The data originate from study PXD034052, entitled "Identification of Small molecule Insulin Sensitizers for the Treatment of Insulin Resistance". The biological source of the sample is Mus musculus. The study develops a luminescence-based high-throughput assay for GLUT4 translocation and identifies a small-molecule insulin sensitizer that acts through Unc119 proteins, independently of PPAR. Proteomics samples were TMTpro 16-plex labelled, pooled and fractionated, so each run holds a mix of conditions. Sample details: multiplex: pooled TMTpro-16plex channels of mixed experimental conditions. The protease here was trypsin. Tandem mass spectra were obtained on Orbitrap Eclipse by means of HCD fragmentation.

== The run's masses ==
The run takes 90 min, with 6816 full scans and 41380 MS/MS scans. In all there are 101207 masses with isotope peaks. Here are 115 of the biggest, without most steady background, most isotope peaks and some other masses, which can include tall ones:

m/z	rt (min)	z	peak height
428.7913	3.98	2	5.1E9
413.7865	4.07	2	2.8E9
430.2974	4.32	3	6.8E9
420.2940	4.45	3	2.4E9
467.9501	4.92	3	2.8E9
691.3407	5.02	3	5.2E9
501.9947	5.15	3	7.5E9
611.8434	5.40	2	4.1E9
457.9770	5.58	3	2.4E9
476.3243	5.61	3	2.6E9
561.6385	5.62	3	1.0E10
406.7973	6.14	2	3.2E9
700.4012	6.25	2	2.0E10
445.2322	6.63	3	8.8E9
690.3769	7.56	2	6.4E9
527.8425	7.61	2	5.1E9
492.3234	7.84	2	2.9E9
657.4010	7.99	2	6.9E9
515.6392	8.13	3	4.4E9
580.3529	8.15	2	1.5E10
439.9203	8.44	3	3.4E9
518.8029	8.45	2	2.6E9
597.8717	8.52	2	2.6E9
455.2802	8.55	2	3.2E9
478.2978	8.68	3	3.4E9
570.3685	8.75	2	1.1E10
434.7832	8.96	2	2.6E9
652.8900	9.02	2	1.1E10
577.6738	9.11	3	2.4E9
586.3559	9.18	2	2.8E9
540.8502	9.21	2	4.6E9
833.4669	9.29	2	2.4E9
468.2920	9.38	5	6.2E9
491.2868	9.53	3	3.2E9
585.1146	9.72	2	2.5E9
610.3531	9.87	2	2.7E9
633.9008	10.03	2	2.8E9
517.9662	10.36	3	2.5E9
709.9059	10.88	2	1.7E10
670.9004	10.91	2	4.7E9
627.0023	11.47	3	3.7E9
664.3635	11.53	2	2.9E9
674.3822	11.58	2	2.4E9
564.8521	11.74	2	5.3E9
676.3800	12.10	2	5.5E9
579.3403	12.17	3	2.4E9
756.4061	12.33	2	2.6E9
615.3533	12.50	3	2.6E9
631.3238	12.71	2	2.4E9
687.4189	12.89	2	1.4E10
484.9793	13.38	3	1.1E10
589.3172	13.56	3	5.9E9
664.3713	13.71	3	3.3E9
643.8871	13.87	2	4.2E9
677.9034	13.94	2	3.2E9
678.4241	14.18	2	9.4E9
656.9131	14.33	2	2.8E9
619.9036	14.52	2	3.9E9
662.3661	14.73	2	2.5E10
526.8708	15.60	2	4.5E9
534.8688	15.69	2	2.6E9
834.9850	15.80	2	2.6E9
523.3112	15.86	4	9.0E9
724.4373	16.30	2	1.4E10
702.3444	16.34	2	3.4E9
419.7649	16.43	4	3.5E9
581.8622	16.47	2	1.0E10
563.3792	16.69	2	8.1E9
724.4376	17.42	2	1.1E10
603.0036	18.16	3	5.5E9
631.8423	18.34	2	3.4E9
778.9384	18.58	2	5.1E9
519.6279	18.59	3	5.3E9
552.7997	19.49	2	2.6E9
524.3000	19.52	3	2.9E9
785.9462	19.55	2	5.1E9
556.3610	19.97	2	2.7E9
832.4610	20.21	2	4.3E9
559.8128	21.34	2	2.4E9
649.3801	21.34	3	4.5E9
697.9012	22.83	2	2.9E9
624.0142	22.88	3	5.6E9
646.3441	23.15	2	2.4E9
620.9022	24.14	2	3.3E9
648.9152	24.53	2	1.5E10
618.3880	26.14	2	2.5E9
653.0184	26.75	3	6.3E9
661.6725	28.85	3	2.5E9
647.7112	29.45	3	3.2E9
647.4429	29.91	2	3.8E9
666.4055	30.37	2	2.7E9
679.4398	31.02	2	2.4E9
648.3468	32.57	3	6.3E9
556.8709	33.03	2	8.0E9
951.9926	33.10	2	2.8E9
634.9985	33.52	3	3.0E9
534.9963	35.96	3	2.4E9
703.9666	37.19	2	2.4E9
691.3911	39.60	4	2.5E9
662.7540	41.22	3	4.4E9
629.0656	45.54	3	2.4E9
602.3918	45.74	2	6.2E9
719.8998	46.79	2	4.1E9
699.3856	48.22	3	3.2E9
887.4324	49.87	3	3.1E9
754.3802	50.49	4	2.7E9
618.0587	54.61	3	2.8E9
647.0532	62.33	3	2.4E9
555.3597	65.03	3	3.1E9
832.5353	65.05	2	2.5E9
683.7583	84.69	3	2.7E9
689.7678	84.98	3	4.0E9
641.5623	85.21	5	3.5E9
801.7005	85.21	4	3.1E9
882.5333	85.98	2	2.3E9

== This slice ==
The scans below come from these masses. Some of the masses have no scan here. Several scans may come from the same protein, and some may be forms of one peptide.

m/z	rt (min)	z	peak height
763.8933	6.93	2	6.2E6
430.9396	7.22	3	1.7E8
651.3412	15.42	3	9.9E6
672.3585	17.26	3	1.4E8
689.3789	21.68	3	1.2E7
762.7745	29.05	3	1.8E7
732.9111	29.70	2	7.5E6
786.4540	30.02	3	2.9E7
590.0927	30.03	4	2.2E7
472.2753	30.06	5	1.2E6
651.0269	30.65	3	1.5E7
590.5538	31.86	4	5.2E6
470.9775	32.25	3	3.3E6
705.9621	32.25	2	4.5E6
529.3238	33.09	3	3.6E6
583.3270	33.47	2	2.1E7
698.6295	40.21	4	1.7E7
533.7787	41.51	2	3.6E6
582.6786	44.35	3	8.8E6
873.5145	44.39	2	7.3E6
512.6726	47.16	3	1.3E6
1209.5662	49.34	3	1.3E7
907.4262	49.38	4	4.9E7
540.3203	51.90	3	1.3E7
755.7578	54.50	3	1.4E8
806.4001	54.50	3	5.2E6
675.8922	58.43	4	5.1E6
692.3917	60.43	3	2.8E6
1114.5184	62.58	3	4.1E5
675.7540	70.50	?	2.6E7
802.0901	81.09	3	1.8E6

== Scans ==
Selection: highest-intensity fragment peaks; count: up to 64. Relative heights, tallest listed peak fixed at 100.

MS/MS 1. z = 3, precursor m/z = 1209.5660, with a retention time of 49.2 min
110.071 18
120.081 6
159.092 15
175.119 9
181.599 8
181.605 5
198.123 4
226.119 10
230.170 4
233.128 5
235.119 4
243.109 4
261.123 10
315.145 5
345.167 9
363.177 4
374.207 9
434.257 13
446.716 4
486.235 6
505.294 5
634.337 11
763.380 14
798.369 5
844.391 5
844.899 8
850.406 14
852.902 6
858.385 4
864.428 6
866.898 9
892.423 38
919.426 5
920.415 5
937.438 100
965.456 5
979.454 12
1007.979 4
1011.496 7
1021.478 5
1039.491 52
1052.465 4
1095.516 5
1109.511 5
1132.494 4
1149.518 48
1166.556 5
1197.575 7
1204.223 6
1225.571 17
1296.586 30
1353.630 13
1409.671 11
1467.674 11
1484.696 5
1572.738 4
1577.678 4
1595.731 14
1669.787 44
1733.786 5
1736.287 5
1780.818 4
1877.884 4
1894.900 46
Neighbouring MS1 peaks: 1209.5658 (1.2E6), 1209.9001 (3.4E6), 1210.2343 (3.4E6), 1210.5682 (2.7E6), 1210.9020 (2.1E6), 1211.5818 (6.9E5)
What each peak is: H immonium 110.071, F immonium 120.081, W immonium 159.092, y1 175.119, y3^2+ 226.119, HP internal 235.119, QN internal 243.109, y4-17^2+ 261.123, WQ internal 315.145, QHP internal 363.177, PYI internal 374.207, b1 434.257, PQPY internal 486.235, b2 505.294, b3 634.337, b4 763.380, y8 850.406, b11-17^2+ 858.385, a5 864.428, b11^2+ 866.898, b5 892.423, y9-18 919.426, y9-17 920.415, y9 937.438, b13^2+ 979.454, a6 1011.496, b6-18 1021.478, b6 1039.491, y10 1052.465, b15^2+ 1109.511, y11-17 1132.494, y11 1149.518, a7 1197.575, b7 1225.571, y12 1296.586, b8 1353.630, y13 1409.671, b9 1467.674, y14 1572.738, b10 1595.731, y15 1669.787, y16-17 1780.818, y17-17 1877.884, y17 1894.900
Candidate peptides: {"(+304.21)-EAEEEFWQNQHPQPYIFPDSPGGTSFER": "firm, 99%"}
Protein: NADH dehydrogenase [ubiquinone] 1 beta subcomplex subunit 9 (Ndufb9, Q9CQJ8)

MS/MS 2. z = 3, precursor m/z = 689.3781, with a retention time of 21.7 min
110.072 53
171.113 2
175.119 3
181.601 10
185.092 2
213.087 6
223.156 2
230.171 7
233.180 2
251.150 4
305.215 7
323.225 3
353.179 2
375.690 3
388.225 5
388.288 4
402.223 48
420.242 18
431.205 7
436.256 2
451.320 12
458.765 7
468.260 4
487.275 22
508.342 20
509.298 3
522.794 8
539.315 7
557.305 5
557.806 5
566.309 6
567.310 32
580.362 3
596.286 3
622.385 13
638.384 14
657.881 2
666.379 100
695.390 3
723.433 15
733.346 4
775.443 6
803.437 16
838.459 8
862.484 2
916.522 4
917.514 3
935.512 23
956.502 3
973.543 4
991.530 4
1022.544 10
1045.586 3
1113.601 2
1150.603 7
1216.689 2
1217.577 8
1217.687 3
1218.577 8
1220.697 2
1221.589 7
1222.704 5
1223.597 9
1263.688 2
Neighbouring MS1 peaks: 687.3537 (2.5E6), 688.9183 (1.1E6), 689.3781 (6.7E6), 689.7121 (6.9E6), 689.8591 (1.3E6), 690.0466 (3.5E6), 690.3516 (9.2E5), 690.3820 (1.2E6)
What each peak is: H immonium 110.072, LG internal 171.113, SP internal 185.092, PD internal 213.087, HL-28 internal 223.156, HL internal 251.150, whole tag 305.215, b4^2+ 402.223, b1 420.242, y1 451.320, b5^2+ 458.765, y6^2+ 468.260, b6^2+ 487.275, y2 508.342, b7^2+ 522.794, a2 539.315, b8-18^2+ 557.305, b8-18^2+ isotope 557.806, b8^2+ 566.309, b2 567.310, y3 622.385, a3 638.384, b3 666.379, y4 723.433, a4 775.443, b4 803.437, y5 838.459, b5 916.522, y6 935.512, b6 973.543, y7 1022.544, b8-18 1113.601, y9 1150.603, y10 1263.688
Candidate peptides: {"(+304.21)-DFVHLGASPDTNGK(+304.21)": "firm, 99%"}
Protein: Interferon regulatory factor 3 (Irf3, P70671)

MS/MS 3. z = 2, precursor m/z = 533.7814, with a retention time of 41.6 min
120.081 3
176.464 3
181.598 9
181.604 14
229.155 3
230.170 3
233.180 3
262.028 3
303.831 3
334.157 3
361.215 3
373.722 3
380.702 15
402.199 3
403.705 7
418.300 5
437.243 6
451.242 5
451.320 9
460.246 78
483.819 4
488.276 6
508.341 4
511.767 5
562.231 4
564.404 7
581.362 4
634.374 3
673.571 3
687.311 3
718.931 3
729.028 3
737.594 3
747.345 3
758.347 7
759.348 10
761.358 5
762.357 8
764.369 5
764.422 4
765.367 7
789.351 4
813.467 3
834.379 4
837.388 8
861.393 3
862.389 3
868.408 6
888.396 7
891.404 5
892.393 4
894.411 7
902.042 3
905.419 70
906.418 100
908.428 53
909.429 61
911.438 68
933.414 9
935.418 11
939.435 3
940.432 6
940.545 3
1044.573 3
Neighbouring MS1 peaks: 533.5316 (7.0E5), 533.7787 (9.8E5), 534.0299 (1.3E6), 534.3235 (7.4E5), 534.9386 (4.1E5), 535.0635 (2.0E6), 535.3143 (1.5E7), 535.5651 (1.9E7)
What each peak is: -
Candidate peptides: unidentified

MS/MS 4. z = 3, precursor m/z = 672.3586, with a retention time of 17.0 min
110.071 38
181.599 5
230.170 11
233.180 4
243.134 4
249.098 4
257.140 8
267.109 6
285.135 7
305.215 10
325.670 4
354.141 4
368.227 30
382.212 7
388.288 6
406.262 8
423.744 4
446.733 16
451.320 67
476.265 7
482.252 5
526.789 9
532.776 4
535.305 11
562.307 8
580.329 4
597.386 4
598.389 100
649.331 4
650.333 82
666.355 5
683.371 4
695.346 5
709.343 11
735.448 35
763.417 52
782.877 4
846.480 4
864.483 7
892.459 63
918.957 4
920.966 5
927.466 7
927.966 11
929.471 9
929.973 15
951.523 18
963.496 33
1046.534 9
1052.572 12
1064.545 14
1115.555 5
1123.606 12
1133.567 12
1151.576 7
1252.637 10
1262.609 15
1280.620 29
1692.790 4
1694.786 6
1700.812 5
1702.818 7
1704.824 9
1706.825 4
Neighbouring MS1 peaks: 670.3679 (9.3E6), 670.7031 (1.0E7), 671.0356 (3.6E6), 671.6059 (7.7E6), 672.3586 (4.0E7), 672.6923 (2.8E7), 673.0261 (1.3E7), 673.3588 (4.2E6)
What each peak is: H immonium 110.071, LE internal 243.134, EH-18 internal 249.098, HF-28 internal 257.140, EH internal 267.109, HF internal 285.135, whole tag 305.215, SEH internal 354.141, y3^2+ 368.227, b1 406.262, y4-18^2+ 423.744, y1 451.320, y5^2+ 476.265, y6^2+ 526.789, b2 535.305, y7^2+ 562.307, y2 598.389, b3 650.333, precursor-18^3+ 666.355, y9^2+ 683.371, b10^2+ 709.343, y3 735.448, b4 763.417, b11^2+ 782.877, y4-18 846.480, y4 864.483, b5 892.459, y5 951.523, b6 963.496, b7-18 1046.534, y6 1052.572, b7 1064.545, y7 1123.606, b8-18 1133.567, b8 1151.576, b9-18 1262.609, b9 1280.620
Candidate peptides: {"(+304.21)-TEDLEATSEHFK(+304.21)": "firm, 99%"}
Protein: Vesicle-associated membrane protein 8 (Vamp8, O70404)

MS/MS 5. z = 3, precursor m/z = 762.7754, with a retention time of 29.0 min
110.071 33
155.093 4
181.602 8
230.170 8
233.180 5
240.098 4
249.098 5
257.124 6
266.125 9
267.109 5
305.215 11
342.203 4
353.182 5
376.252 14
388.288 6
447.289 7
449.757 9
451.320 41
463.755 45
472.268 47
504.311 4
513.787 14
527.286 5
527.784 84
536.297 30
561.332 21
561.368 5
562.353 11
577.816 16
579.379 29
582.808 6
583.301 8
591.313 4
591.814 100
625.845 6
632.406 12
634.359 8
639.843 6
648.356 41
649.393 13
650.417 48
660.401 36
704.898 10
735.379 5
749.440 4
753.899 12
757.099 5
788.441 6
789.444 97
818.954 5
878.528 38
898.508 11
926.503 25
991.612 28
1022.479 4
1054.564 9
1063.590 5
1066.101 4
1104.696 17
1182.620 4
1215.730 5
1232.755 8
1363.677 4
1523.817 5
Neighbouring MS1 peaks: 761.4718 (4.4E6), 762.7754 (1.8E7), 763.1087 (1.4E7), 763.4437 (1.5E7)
What each peak is: H immonium 110.071, EH-18 internal 249.098, QQ internal 257.124, HQ internal 266.125, EH internal 267.109, whole tag 305.215, LLD internal 342.203, b1 376.252, b2 447.289, y1 451.320, b7^2+ 463.755, b3 504.311, b8^2+ 527.784, b4 561.332, y2-18 561.368, y2-17 562.353, y2 579.379, b9-18^2+ 582.808, b9-17^2+ 583.301, b9^2+ 591.814, y3-18 632.406, b10-17^2+ 639.843, b10^2+ 648.356, y3 650.417, b5 660.401, b11^2+ 704.898, y10^2+ 749.440, b12-17^2+ 753.899, precursor-17^3+ 757.099, b6 789.444, b13^2+ 818.954, y5 878.528, a7 898.508, b7 926.503, y6 991.612, b8 1054.564, y7 1104.696, b9 1182.620, y8-17 1215.730, y8 1232.755, b12 1523.817
Candidate peptides: {"(+304.21)-AAGGVEHQQLLDLAQK(+304.21)": "firm, 99%"}
Protein: Cytochrome b-c1 complex subunit 1, mitochondrial (Uqcrc1, Q9CZ13)

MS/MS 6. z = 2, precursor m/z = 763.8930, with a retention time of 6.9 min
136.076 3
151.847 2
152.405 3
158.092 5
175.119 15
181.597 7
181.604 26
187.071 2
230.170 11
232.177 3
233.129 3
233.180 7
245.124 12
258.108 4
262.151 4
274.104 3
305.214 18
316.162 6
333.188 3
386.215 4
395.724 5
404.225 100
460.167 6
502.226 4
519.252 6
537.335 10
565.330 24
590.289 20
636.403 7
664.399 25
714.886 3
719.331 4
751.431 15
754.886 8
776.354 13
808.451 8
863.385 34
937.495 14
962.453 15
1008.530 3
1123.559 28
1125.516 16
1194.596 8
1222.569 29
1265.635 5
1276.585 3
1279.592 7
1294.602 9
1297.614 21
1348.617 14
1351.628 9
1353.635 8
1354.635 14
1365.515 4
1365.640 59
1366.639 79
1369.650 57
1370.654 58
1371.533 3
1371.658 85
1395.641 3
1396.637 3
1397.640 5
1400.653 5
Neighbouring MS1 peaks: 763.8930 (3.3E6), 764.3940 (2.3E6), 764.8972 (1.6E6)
What each peak is: Y immonium 136.076, y1-17 158.092, y1 175.119, GE internal 187.071, y2-17 245.124, GEA internal 258.108, y2 262.151, SGE internal 274.104, whole tag 305.214, y3-17 316.162, y3 333.188, y4-18 386.215, y4 404.225, y5-17 502.226, y5 519.252, a2 537.335, b2 565.330, y6 590.289, a3 636.403, b3 664.399, y7 719.331, b4 751.431, precursor-18^2+ 754.886, y8 776.354, b5 808.451, y9 863.385, b6 937.495, y10 962.453, b7 1008.530, b8 1123.559, y11 1125.516, b9 1194.596, b10 1265.635
Candidate peptides: {"(+304.21)-PYVSGEADAASR": "firm, 99%"}
Protein: Protein phosphatase 1F (Ppm1f, Q8CGA0)

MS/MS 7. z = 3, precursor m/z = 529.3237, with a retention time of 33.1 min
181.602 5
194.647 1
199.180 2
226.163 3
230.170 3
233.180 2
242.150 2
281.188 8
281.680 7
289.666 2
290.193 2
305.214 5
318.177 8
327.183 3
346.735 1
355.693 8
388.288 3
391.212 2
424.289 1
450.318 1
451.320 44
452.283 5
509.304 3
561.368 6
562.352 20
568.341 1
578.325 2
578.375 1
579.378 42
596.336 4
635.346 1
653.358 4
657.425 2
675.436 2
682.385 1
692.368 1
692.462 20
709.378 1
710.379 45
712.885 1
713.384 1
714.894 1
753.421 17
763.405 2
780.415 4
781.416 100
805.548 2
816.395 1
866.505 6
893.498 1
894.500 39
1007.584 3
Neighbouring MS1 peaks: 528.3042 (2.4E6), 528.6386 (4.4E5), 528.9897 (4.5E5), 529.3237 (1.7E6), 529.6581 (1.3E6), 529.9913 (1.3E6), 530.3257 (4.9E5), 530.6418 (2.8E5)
What each peak is: y1^2+ 226.163, LQ internal 242.150, y2-17^2+ 281.680, y2^2+ 290.193, whole tag 305.214, y3^2+ 346.735, a1 424.289, y1 451.320, b1 452.283, b2 509.304, y2-18 561.368, y2-17 562.352, a3 568.341, b3-18 578.325, y2 579.378, b3 596.336, b4-18 635.346, b4 653.358, y3-17 675.436, a5 682.385, b5-18 692.368, y3 692.462, b5 710.379, a6 753.421, b6-18 763.405, b6 781.416, y4 805.548, a7 866.505, b7 894.500, b8 1007.584
Candidate peptides: {"(+304.21)-FGSGGALLQK(+304.21)": "firm, 99%"}
Protein: Nicotinamide phosphoribosyltransferase (Nampt, Q99KQ4)

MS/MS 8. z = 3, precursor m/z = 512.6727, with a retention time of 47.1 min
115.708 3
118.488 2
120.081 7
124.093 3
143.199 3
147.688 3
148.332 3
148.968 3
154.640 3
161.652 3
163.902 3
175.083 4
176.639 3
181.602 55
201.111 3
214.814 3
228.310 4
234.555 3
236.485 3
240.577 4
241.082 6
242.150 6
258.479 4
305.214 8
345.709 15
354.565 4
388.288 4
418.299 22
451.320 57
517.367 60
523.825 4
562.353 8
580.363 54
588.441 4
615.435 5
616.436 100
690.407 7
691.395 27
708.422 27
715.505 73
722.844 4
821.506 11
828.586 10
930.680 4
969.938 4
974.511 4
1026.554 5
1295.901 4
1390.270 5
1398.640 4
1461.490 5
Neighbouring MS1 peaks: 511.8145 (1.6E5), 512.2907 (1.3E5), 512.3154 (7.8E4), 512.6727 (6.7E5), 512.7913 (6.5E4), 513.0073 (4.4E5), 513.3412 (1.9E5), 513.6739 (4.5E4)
What each peak is: LQ internal 242.150, whole tag 305.214, y3-18^2+ 345.709, b1 418.299, y1 451.320, b2 517.367, y2-18 562.353, y2 580.363, a3 588.441, b3 616.436, y3-18 690.407, y3-17 691.395, y3 708.422, b4 715.505, y4 821.506, b5 828.586
Candidate peptides: {"(+304.21)-LVVVLQEK(+304.21)": "firm, 99%"}
Protein: BCAS3 microtubule associated cell migration factor (Bcas3, Q8CCN5)

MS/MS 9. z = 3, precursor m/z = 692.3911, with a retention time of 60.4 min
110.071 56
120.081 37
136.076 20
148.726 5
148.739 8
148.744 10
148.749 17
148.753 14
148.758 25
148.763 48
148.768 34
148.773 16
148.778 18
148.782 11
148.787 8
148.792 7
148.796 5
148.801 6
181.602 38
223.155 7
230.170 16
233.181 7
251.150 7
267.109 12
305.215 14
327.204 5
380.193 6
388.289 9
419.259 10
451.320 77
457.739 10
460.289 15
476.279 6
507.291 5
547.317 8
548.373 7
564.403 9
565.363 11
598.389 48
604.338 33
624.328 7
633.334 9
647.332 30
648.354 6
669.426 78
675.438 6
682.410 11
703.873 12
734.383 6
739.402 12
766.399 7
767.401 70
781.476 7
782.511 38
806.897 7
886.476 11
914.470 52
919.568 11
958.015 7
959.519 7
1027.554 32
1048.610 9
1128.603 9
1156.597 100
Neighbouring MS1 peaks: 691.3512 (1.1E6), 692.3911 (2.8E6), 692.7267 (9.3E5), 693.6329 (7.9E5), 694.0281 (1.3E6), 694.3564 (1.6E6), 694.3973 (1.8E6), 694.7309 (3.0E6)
What each peak is: H immonium 110.071, F immonium 120.081, Y immonium 136.076, HL-28 internal 223.155, HL internal 251.150, EH internal 267.109, whole tag 305.215, LEH internal 380.193, b1 419.259, y1 451.320, y5^2+ 460.289, b2 476.279, b3 547.317, y2 598.389, b4 604.338, b9^2+ 647.332, y3 669.426, b10^2+ 703.873, a5 739.402, b5 767.401, y4 782.511, a6 886.476, b6 914.470, y5 919.568, b7 1027.554, y6 1048.610, a8 1128.603, b8 1156.597
Candidate peptides: {"(+304.21)-NGAGYFLEHLAFK(+304.21)": "firm, 99%"}
Protein: Cytochrome b-c1 complex subunit 1, mitochondrial (Uqcrc1, Q9CZ13)

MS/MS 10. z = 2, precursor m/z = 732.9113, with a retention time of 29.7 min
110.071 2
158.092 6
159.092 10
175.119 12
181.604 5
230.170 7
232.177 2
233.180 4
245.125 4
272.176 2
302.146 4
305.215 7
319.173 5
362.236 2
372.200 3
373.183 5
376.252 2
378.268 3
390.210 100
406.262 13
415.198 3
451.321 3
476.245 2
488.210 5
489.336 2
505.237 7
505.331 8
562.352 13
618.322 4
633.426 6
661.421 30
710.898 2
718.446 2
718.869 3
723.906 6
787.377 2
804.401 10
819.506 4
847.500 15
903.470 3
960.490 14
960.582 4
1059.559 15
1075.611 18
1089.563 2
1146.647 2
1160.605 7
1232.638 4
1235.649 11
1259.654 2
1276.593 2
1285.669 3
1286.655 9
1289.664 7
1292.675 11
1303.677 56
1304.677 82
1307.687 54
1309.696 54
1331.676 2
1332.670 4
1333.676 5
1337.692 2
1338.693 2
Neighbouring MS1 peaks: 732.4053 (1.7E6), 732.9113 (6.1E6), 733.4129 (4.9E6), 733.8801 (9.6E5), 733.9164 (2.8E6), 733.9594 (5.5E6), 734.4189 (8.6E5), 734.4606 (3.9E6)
What each peak is: y1-17 158.092, W immonium 159.092, y1 175.119, y2-17 245.125, y3-17 302.146, whole tag 305.215, y3 319.173, y4-18 372.200, y4-17 373.183, a1 378.268, y4 390.210, b1 406.262, WID internal 415.198, y5-17 488.210, y5 505.237, b2 505.331, b3 562.352, y6 618.322, a4 633.426, b4 661.421, precursor-18^2+ 723.906, y7-17 787.377, y7 804.401, a5 819.506, b5 847.500, y8 903.470, y9 960.490, b6 960.582, y10 1059.559, b7 1075.611, b8 1146.647
Candidate peptides: {"(+304.21)-TVGVWIDAGSR": "firm, 99%"}
Protein: Cytochrome b-c1 complex subunit 1, mitochondrial (Uqcrc1, Q9CZ13)

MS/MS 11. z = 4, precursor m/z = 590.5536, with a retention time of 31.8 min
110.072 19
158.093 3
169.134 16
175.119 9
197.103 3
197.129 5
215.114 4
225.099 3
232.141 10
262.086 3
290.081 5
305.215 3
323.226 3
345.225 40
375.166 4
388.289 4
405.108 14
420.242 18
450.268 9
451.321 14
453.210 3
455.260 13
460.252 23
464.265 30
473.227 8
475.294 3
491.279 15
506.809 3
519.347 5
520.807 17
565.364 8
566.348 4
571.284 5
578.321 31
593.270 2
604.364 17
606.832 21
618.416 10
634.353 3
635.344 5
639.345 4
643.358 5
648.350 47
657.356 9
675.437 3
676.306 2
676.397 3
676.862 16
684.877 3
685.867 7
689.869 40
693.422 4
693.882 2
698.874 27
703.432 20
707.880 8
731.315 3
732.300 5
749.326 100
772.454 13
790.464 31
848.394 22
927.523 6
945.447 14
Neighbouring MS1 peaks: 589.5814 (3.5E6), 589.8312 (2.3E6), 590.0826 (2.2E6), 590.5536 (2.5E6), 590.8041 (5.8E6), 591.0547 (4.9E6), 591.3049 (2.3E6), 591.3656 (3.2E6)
What each peak is: H immonium 110.072, y1-17 158.093, PV-28 internal 169.134, y1 175.119, SH-28 internal 197.103, PV internal 197.129, y2-17 215.114, SH internal 225.099, y2 232.141, C(+57.02)E-28 internal 262.086, C(+57.02)E internal 290.081, whole tag 305.215, y3 345.225, y6^2+ 375.166, C(+57.02)ED internal 405.108, b1 420.242, SHLD internal 453.210, b6-18^2+ 455.260, y4 460.252, b6^2+ 464.265, y8^2+ 473.227, b2 491.279, b7^2+ 520.807, y5-18 571.284, b8^2+ 578.321, b3 604.364, b9^2+ 606.832, b10-18^2+ 648.350, b10^2+ 657.356, a4 675.437, b11-18^2+ 698.874, b4 703.432, b11^2+ 707.880, y6-18 731.315, y6-17 732.300, y6 749.326, b5-18 772.454, b5 790.464, y7 848.394, b6 927.523, y8 945.447
Candidate peptides: {"(+304.21)-N(+0.98)ALVSHLDGTTPVC(+57.02)EDIGR": "firm, 99%"}
Protein: Cytochrome b-c1 complex subunit 1, mitochondrial (Uqcrc1, Q9CZ13)

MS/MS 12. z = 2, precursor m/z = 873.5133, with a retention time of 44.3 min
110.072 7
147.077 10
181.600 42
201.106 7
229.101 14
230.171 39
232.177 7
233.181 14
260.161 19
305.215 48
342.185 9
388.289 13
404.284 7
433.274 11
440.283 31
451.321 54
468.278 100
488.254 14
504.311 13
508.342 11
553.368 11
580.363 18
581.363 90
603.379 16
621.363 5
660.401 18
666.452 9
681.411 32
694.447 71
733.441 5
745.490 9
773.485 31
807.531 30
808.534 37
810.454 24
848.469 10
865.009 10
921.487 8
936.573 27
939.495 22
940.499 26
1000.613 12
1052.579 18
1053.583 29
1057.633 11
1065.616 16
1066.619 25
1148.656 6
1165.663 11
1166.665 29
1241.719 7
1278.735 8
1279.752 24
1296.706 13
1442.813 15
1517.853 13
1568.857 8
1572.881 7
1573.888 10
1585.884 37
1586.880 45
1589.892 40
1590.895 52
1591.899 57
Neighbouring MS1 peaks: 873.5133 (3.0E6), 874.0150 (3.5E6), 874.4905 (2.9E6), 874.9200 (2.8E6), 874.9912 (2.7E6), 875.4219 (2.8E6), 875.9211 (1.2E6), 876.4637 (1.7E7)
What each peak is: whole tag 305.215, a1 440.283, y1 451.321, b1 468.278, a2 553.368, y2 580.363, b2 581.363, a3 666.452, y3 681.411, b3 694.447, b4 807.531, y4 810.454, precursor-17^2+ 865.009, y5-18 921.487, b5 936.573, y5 939.495, y5 isotope 940.499, y6 1052.579, b6 1065.616, b7-18 1148.656, y7 1165.663, b7 1166.665
Candidate peptides: {"(+304.21)-YLLLEETEK(+304.21)": "firm, 99%"}
Protein: Protein MTSS 1 (Mtss1, Q8R1S4) (or a close relative)

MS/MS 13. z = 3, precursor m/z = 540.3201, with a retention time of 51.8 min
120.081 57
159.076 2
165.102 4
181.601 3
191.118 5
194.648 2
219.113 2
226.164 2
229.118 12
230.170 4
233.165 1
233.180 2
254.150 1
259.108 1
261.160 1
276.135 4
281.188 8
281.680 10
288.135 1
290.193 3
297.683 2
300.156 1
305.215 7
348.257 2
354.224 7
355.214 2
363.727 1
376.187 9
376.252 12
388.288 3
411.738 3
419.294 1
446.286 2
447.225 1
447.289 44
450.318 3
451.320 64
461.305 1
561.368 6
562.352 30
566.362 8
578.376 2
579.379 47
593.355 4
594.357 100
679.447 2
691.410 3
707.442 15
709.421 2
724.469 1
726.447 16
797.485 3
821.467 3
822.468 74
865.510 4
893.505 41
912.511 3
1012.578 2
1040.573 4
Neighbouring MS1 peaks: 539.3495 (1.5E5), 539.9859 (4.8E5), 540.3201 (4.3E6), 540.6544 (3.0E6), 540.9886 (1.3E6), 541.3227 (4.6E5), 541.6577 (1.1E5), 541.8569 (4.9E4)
What each peak is: F immonium 120.081, AF-28 internal 191.118, AF internal 219.113, y1^2+ 226.164, LD internal 229.118, FL-28 internal 233.165, FL internal 261.160, FQ internal 276.135, y2-17^2+ 281.680, y2^2+ 290.193, LDA internal 300.156, whole tag 305.215, a1 348.257, y3-17^2+ 355.214, y3^2+ 363.727, FLD internal 376.187, b1 376.252, a2 419.294, AFLD internal 447.225, b2 447.289, y1 451.320, y2-18 561.368, y2-17 562.352, a3 566.362, y2 579.379, b3 594.357, a4 679.447, b4 707.442, y3-17 709.421, y3 726.447, y4 797.485, b5 822.468, a6 865.510, b6 893.505, y5 912.511, a7 1012.578, b7 1040.573
Candidate peptides: {"(+304.21)-AAFLDAFQK(+304.21)": "firm, 99%"}
Protein: Protein MTSS 1 (Mtss1, Q8R1S4)

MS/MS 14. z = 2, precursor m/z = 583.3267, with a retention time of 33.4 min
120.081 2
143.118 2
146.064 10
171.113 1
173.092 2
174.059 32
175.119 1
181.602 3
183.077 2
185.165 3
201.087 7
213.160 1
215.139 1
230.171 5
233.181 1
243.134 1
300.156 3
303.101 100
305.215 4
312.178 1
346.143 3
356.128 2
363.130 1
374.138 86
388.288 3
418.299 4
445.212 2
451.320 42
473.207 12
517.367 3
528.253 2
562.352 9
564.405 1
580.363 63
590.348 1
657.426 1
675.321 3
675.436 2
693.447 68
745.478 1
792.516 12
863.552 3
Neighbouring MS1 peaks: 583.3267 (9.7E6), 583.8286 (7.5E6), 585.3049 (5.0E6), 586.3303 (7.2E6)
What each peak is: AV-28 internal 143.118, a1 146.064, AV internal 171.113, EA-28 internal 173.092, b1 174.059, EA-18 internal 183.077, VI-28 internal 185.165, EA internal 201.087, VI internal 213.160, IE-28 internal 215.139, IE internal 243.134, EAV internal 300.156, b2 303.101, whole tag 305.215, a3 346.143, b3-18 356.128, b3 374.138, a4 445.212, y1 451.320, b4 473.207, y2-18 562.352, y2 580.363, y3-18 675.436, y3 693.447, y4 792.516, y5 863.552
Candidate peptides: {"(+42.01)-MEAVIEK(+304.21)": "good, 85%", "(+42.01)-MEAVLEK(+304.21)": "speculative, 15%"}
Mass alone cannot separate the I and L versions.
Protein: Protein MTSS 1 (Mtss1, Q8R1S4) (or a close relative)

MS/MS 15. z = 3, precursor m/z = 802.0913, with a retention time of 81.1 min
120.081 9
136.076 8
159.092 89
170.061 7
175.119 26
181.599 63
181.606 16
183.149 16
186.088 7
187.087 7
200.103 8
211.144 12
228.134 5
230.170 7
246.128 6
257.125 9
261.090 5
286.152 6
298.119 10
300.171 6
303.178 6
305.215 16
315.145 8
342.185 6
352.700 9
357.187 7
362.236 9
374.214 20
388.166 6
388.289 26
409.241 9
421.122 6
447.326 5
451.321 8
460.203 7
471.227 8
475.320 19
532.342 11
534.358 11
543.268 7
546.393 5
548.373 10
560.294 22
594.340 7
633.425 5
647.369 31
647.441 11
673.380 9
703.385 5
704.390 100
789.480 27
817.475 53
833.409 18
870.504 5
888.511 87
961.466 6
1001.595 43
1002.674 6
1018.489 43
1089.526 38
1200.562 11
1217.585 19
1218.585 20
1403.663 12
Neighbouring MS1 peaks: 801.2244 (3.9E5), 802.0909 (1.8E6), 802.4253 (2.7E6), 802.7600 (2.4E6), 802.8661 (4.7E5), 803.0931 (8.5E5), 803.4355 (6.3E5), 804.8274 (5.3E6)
What each peak is: W immonium 159.092, y1 175.119, GQ internal 186.088, QA internal 200.103, QAG internal 257.125, y2-17 286.152, LW internal 300.171, y2 303.178, whole tag 305.215, WQ internal 315.145, y3-17 357.187, b1 362.236, y3 374.214, a2 447.326, C(+57.02)LW internal 460.203, b2 475.320, b3 532.342, y4-17 543.268, y4 560.294, b4 647.369, y5 673.380, b5 704.390, a6 789.480, b6 817.475, y6 833.409, b7-18 870.504, b7 888.511, y7 961.466, b8 1001.595, y8 1018.489, y9 1089.526, y10-17 1200.562, y10 1217.585, y10 isotope 1218.585, y11 1403.663
Candidate peptides: {"(+304.21)-GLGN(+0.98)GLALWQAGQC(+57.02)LWAQR": "firm, 99%"}
Protein: Interferon regulatory factor 3 (Irf3, P70671)

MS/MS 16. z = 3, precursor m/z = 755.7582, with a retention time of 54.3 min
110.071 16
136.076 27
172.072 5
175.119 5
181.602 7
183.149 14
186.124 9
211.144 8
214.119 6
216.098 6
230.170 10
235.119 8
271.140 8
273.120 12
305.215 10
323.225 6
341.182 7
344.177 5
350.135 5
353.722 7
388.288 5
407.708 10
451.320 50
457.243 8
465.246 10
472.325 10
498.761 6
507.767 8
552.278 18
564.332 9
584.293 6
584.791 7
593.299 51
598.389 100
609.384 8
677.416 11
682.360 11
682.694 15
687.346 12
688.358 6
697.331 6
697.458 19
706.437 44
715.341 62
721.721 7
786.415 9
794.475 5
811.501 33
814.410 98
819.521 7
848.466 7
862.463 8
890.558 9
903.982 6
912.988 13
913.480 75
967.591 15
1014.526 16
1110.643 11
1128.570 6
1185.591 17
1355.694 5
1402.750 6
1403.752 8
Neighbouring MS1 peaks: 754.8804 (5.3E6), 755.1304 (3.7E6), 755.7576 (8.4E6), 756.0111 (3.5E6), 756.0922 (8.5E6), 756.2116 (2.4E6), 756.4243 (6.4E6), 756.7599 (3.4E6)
What each peak is: Y immonium 136.076, NG internal 172.072, VN-28 internal 186.124, VN internal 214.119, TN internal 216.098, GVN internal 271.140, TNG internal 273.120, whole tag 305.215, y1 451.320, b1 465.246, b2 552.278, y2 598.389, a3 687.346, b3-18 697.331, y3 697.458, b3 715.341, a4 786.415, y4-17 794.475, y4 811.501, b4 814.410, b5 913.480, y6 967.591, b6 1014.526, b7 1128.570, b8 1185.591, b10 1355.694
Candidate peptides: {"(+304.21)-C(+57.02)SYVVTNGLGVNVFK(+304.21)": "firm, 99%"}
Protein: Nicotinamide phosphoribosyltransferase (Nampt, Q99KQ4)

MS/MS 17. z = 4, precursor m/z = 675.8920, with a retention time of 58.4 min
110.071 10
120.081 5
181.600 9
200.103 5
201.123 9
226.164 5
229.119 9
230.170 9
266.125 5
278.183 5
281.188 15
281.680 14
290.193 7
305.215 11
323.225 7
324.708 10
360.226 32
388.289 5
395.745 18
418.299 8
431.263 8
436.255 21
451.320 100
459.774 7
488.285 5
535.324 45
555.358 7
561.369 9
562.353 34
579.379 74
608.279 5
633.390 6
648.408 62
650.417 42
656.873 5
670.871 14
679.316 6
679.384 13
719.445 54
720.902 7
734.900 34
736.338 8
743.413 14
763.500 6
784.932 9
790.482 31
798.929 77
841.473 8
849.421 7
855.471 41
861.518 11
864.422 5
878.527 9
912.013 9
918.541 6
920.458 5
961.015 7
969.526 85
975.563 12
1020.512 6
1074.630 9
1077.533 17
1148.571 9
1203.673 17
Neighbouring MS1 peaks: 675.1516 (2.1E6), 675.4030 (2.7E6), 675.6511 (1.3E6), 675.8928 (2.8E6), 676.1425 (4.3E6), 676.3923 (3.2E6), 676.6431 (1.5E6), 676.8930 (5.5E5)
Against scan 5, this peptide measures about 414.23 Da heavier. Shared peaks include that scan's y1, y2, y3 and y5. Moved by the same mass: scan 5's b1 to 790.482 (b5 here), b2 to 861.518 (b6 here), b3 to 918.541 (b7 here), b4 to 975.563 (b8 here), b5 to 1074.630 (b9 here).
What each peak is: H immonium 110.071, AQ internal 200.103, VE-28 internal 201.123, y1^2+ 226.164, VE internal 229.119, HQ internal 266.125, y2-17^2+ 281.680, y2^2+ 290.193, whole tag 305.215, b1 436.255, y1 451.320, b2 535.324, y2-18 561.369, y2-17 562.353, y2 579.379, y3-17 633.390, b3 648.408, y3 650.417, b11^2+ 670.871, b4 719.445, b12^2+ 734.900, y4 763.500, b5 790.482, b13^2+ 798.929, b14^2+ 855.471, b6 861.518, y5 878.527, b15^2+ 912.013, b7 918.541, b16-17^2+ 961.015, b16^2+ 969.526, b8 975.563, b9 1074.630, b10 1203.673
Candidate peptides: {"(+304.21)-MVLAAAGGVEHQQLLDLAQK(+304.21)": "firm, 99%"}
Protein: Cytochrome b-c1 complex subunit 1, mitochondrial (Uqcrc1, Q9CZ13)

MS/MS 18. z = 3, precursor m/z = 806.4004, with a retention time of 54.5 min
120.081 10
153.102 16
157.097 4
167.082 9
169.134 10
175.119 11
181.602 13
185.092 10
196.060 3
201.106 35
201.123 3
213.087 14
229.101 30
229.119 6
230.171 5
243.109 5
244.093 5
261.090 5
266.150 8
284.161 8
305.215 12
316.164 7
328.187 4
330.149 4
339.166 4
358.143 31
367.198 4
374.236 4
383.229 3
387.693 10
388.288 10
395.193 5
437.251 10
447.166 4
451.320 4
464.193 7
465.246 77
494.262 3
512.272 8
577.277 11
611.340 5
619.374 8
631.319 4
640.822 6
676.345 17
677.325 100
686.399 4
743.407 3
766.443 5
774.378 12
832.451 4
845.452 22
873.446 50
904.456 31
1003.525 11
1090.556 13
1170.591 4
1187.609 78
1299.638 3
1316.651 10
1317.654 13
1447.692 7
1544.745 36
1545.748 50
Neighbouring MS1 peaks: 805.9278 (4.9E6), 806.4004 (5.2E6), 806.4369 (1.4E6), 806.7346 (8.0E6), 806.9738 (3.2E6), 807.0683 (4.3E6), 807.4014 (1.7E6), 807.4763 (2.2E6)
What each peak is: PS-28 internal 157.097, PS-18 internal 167.082, y1 175.119, PS internal 185.092, PM-28 internal 201.106, VE-28 internal 201.123, PD internal 213.087, PM internal 229.101, VE internal 229.119, ME internal 261.090, PSV-18 internal 266.150, PSV internal 284.161, whole tag 305.215, VVE internal 328.187, PME internal 358.143, PSVV internal 383.229, a1 437.251, y3-17 447.166, y3 464.193, b1 465.246, PSVVE internal 512.272, y4 577.277, PSVVEV internal 611.340, y5 676.345, b3 677.325, b4 774.378, a5 845.452, b5 873.446, y7 904.456, y8 1003.525, y9 1090.556, y10-17 1170.591, y10 1187.609, y11 1316.651, y11 isotope 1317.654, y12 1447.692, y13 1544.745, y13 isotope 1545.748
Candidate peptides: {"(+304.21)-C(+57.02)PDPVPMEPSVVEVIC(+57.02)ER": "firm, 99%"}
Protein: Vacuolar protein sorting-associated protein 51 homolog (Vps51, Q3UVL4)

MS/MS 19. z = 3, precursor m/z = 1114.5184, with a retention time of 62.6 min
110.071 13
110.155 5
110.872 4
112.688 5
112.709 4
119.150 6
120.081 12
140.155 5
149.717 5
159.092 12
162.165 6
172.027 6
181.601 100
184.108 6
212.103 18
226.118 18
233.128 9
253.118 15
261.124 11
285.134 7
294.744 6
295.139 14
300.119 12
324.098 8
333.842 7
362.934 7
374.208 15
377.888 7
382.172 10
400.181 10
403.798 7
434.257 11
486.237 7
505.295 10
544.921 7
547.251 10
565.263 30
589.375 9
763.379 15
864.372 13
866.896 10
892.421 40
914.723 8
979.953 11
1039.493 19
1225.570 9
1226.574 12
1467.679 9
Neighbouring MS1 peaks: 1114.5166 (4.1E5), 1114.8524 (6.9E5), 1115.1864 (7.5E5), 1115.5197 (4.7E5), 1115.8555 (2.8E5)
Compared with scan 1, the neutral mass is about 285.14 Da lighter. Recurring here: that scan's b1, b2, b4, b5, b6, b7, b9 and b11^2+. Shifted by that mass: scan 1's y8 to 565.263 (y6 here), y11 to 864.372 (y9 here).
What each peak is: H immonium 110.071, F immonium 120.081, W immonium 159.092, PGG internal 212.103, y2 253.118, PDS internal 300.119, PYI internal 374.208, PGGTS internal 400.181, b1 434.257, PQPY internal 486.237, b2 505.295, y6-18 547.251, y6 565.263, b4 763.379, y9 864.372, b11^2+ 866.896, b5 892.421, b6 1039.493, b7 1225.570, b7 isotope 1226.574, b9 1467.679
Candidate peptides: {"(+304.21)-EAEEEFWQNQHPQPYIFPDSPGGTSF": "good, 90%"}
Protein: NADH dehydrogenase [ubiquinone] 1 beta subcomplex subunit 9 (Ndufb9, Q9CQJ8)

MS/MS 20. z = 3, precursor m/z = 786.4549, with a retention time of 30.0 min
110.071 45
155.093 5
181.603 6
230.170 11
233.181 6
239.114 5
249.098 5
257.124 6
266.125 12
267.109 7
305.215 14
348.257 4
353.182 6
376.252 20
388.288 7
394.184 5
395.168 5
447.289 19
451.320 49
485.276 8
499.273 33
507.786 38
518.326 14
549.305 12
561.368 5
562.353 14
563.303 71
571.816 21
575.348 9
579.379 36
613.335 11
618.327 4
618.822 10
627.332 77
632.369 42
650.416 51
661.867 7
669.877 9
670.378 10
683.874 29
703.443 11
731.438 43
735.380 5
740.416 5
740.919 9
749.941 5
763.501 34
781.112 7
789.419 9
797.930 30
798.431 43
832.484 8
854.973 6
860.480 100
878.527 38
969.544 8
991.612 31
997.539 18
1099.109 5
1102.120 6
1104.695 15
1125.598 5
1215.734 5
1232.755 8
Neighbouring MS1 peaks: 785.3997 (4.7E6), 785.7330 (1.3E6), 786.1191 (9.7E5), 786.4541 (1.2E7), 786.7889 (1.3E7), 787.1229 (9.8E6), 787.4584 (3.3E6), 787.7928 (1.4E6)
Against scan 5, this peptide measures about 71.04 Da heavier. Shared peaks include scan 5's b2, y1, y2, y3, y5, y6, y7 and y8. Moved by the same mass: scan 5's b3 to 575.348 (b4 here), b4 to 632.369 (b5 here), b5 to 731.438 (b6 here), b6 to 860.480 (b7 here), b7 to 997.539 (b8 here).
What each peak is: H immonium 110.071, EH-28 internal 239.114, EH-18 internal 249.098, QQ internal 257.124, HQ internal 266.125, EH internal 267.109, whole tag 305.215, a1 348.257, b1 376.252, HQQ internal 394.184, EHQ internal 395.168, b2 447.289, y1 451.320, b8^2+ 499.273, b3 518.326, y2-18 561.368, y2-17 562.353, b9^2+ 563.303, b4 575.348, y2 579.379, b10-18^2+ 618.327, b10-17^2+ 618.822, b10^2+ 627.332, b5 632.369, y3 650.416, b11^2+ 683.874, a6 703.443, b6 731.438, b12^2+ 740.416, b12^2+ isotope 740.919, y4 763.501, b13-17^2+ 789.419, b13^2+ 797.930, b13^2+ isotope 798.431, a7 832.484, b7 860.480, y5 878.527, a8 969.544, y6 991.612, b8 997.539, y7 1104.695, b9 1125.598, y8-17 1215.734, y8 1232.755
Candidate peptides: {"(+304.21)-AAAGGVEHQQLLDLAQK(+304.21)": "firm, 99%"}
Protein: Cytochrome b-c1 complex subunit 1, mitochondrial (Uqcrc1, Q9CZ13)

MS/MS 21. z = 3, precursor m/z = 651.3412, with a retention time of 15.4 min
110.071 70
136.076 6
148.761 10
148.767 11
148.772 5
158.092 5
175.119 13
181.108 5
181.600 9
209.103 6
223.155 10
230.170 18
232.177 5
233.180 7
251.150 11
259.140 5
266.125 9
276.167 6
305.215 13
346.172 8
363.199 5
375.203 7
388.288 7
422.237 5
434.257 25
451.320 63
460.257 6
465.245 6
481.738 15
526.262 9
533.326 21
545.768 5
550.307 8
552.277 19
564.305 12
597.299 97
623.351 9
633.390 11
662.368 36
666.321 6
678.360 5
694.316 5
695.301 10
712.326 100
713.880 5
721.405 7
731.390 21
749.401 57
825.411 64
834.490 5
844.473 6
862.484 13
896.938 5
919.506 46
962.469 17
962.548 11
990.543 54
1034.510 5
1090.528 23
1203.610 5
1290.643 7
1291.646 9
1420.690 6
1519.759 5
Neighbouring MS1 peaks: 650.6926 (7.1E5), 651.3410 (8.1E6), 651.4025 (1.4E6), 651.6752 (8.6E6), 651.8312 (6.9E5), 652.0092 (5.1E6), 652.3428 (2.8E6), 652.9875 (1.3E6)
What each peak is: H immonium 110.071, Y immonium 136.076, y1-17 158.092, y1 175.119, AH-28 internal 181.108, AH internal 209.103, HL-28 internal 223.155, HL internal 251.150, y2-17 259.140, GAH internal 266.125, y2 276.167, whole tag 305.215, y3-17 346.172, y3 363.199, b1 434.257, y8^2+ 481.738, y4 526.262, b2 533.326, y10^2+ 545.768, b8^2+ 564.305, y5 597.299, b3 662.368, b10^2+ 678.360, y6-18 694.316, y6-17 695.301, y6 712.326, b11^2+ 713.880, a4 721.405, b4-18 731.390, b4 749.401, y7 825.411, a5 834.490, b5-18 844.473, b5 862.484, b6 919.506, y8 962.469, a7 962.548, b7 990.543, y10 1090.528, y11 1203.610, y12 1290.643, y12 isotope 1291.646
Candidate peptides: {"(+304.21)-EVESIGAHLN(+0.98)AYSTR": "firm, 99%"}
Protein: Cytochrome b-c1 complex subunit 1, mitochondrial (Uqcrc1, Q9CZ13)

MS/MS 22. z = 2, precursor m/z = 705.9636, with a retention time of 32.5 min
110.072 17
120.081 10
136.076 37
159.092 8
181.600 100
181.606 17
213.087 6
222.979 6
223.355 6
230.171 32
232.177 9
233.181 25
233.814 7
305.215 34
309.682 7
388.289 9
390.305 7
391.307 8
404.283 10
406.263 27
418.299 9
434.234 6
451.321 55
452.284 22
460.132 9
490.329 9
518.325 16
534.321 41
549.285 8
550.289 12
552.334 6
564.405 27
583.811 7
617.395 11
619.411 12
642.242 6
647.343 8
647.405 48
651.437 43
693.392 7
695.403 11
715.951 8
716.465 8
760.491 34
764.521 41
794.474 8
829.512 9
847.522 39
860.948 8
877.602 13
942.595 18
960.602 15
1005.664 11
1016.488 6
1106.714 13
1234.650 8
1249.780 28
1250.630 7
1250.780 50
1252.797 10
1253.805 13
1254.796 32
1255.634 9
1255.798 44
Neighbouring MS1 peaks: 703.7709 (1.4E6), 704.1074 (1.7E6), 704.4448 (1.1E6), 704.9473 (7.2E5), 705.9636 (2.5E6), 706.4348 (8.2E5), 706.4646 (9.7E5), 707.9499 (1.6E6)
What each peak is: whole tag 305.215, b1 406.263, y1 451.321, b2 534.321, y2 564.405, a3 619.411, b3 647.405, y3 651.437, b4 760.491, y4 764.521, b5-18 829.512, b5 847.522, y5 877.602, b6-18 942.595, b6 960.602, y6 1005.664
Candidate peptides: {"(+304.21)-TQILSIK(+304.21)": "good, 85%"}
Protein: Interleukin-1 receptor accessory protein (Il1rap, Q61730)

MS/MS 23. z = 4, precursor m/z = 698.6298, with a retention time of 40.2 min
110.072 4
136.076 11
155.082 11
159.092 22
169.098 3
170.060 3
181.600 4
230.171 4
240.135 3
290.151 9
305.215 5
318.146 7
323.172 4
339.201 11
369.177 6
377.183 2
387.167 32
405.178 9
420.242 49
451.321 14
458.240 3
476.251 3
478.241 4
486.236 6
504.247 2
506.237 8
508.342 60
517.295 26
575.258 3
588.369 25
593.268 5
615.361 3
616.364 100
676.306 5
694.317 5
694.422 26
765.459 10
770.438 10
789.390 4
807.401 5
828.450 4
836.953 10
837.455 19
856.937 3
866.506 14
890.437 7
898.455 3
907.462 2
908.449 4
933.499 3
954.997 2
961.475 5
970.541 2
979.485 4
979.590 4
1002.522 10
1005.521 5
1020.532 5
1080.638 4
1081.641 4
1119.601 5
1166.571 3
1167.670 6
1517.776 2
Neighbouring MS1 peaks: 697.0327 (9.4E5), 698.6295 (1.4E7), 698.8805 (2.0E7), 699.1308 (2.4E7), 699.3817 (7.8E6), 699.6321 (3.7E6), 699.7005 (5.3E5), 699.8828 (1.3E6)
What each peak is: H immonium 110.072, Y immonium 136.076, PG internal 155.082, W immonium 159.092, PA internal 169.098, PAA internal 240.135, whole tag 305.215, PGY internal 318.146, y3-17^2+ 339.201, PAAE internal 369.177, PGYS internal 405.178, b1 420.242, y1 451.321, PGYSV internal 504.247, PAAEH internal 506.237, y2 508.342, b2 517.295, a3 588.369, PAAEHS internal 593.268, b3 616.364, y3 694.422, y4 765.459, b5 770.438, y13^2+ 836.953, y13^2+ isotope 837.455, y5 866.506, b6 933.499, y6 979.590, b7-18 1002.522, b7 1020.532, y7 1080.638, y7 isotope 1081.641, b8 1119.601, y8 1167.670
Candidate peptides: {"(+304.21)-DPVPGYSVPAAEHSTITAWGK(+304.21)": "firm, 99%"}
Protein: Nicotinamide phosphoribosyltransferase (Nampt, Q99KQ4)

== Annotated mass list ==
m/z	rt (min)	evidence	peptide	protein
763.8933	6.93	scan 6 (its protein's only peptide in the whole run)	(+304.21)-PYVSGEADAASR	Ppm1f (rests on one peptide)
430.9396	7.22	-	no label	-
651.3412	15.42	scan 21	(+304.21)-EVESIGAHLN(+0.98)AYSTR	Uqcrc1
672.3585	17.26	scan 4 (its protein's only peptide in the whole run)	(+304.21)-TEDLEATSEHFK(+304.21)	Vamp8 (rests on one peptide)
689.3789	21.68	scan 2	(+304.21)-DFVHLGASPDTNGK(+304.21)	Irf3
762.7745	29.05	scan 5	(+304.21)-AAGGVEHQQLLDLAQK(+304.21)	Uqcrc1
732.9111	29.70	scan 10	(+304.21)-TVGVWIDAGSR	Uqcrc1
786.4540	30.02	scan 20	(+304.21)-AAAGGVEHQQLLDLAQK(+304.21)	Uqcrc1
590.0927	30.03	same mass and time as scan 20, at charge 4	(+304.21)-AAAGGVEHQQLLDLAQK(+304.21)	Uqcrc1
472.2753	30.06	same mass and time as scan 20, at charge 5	(+304.21)-AAAGGVEHQQLLDLAQK(+304.21)	Uqcrc1
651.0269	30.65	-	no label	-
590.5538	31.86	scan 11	(+304.21)-N(+0.98)ALVSHLDGTTPVC(+57.02)EDIGR	Uqcrc1
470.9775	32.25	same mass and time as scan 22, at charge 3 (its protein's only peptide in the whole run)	(+304.21)-TQILSIK(+304.21)	Il1rap (rests on one peptide)
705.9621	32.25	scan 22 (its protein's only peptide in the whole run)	(+304.21)-TQILSIK(+304.21)	Il1rap (rests on one peptide)
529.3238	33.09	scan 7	(+304.21)-FGSGGALLQK(+304.21)	Nampt
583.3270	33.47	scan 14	(+42.01)-MEAVIEK(+304.21)	Mtss1 (or a close relative)
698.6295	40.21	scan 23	(+304.21)-DPVPGYSVPAAEHSTITAWGK(+304.21)	Nampt
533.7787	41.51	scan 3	no label	-
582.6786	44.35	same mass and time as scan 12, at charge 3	(+304.21)-YLLLEETEK(+304.21)	Mtss1 (or a close relative)
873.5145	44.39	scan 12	(+304.21)-YLLLEETEK(+304.21)	Mtss1 (or a close relative)
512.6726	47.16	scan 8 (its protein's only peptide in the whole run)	(+304.21)-LVVVLQEK(+304.21)	Bcas3 (rests on one peptide)
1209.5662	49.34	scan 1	(+304.21)-EAEEEFWQNQHPQPYIFPDSPGGTSFER	Ndufb9
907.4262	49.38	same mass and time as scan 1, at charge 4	(+304.21)-EAEEEFWQNQHPQPYIFPDSPGGTSFER	Ndufb9
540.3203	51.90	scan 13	(+304.21)-AAFLDAFQK(+304.21)	Mtss1
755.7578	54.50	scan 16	(+304.21)-C(+57.02)SYVVTNGLGVNVFK(+304.21)	Nampt
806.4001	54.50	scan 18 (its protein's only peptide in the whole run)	(+304.21)-C(+57.02)PDPVPMEPSVVEVIC(+57.02)ER	Vps51 (rests on one peptide)
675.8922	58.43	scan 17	(+304.21)-MVLAAAGGVEHQQLLDLAQK(+304.21)	Uqcrc1
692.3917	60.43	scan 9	(+304.21)-NGAGYFLEHLAFK(+304.21)	Uqcrc1
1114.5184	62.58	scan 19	(+304.21)-EAEEEFWQNQHPQPYIFPDSPGGTSF	Ndufb9
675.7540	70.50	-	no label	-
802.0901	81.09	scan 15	(+304.21)-GLGN(+0.98)GLALWQAGQC(+57.02)LWAQR	Irf3

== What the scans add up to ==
- Scans 1 and 19: 2 peptides of NADH dehydrogenase [ubiquinone] 1 beta subcomplex subunit 9 (Ndufb9, Q9CQJ8). These scans cover residues 66-93 of its 179 residues.
- Scans 2 and 15: 2 peptides of Interferon regulatory factor 3 (Irf3, P70671). These scans cover residues 116-129 and 260-278 of its 419 residues.
- Scans 5, 9, 10, 11, 17, 20 and 21: 7 peptides of Cytochrome b-c1 complex subunit 1, mitochondrial (Uqcrc1, Q9CZ13). These scans cover residues 70-80, 87-99, 112-126, 229-248 and 397-415 of its 480 residues.
- Scans 7, 16 and 23: 3 peptides of Nicotinamide phosphoribosyltransferase (Nampt, Q99KQ4). These scans cover residues 235-255, 380-389 and 401-415 of its 491 residues.
- Scans 12, 13 and 14: 3 peptides of Protein MTSS 1 (Mtss1, Q8R1S4). These scans cover residues 1-7, 52-60 and 177-185 of its 759 residues. 2 of the peptides could also come from a close relative.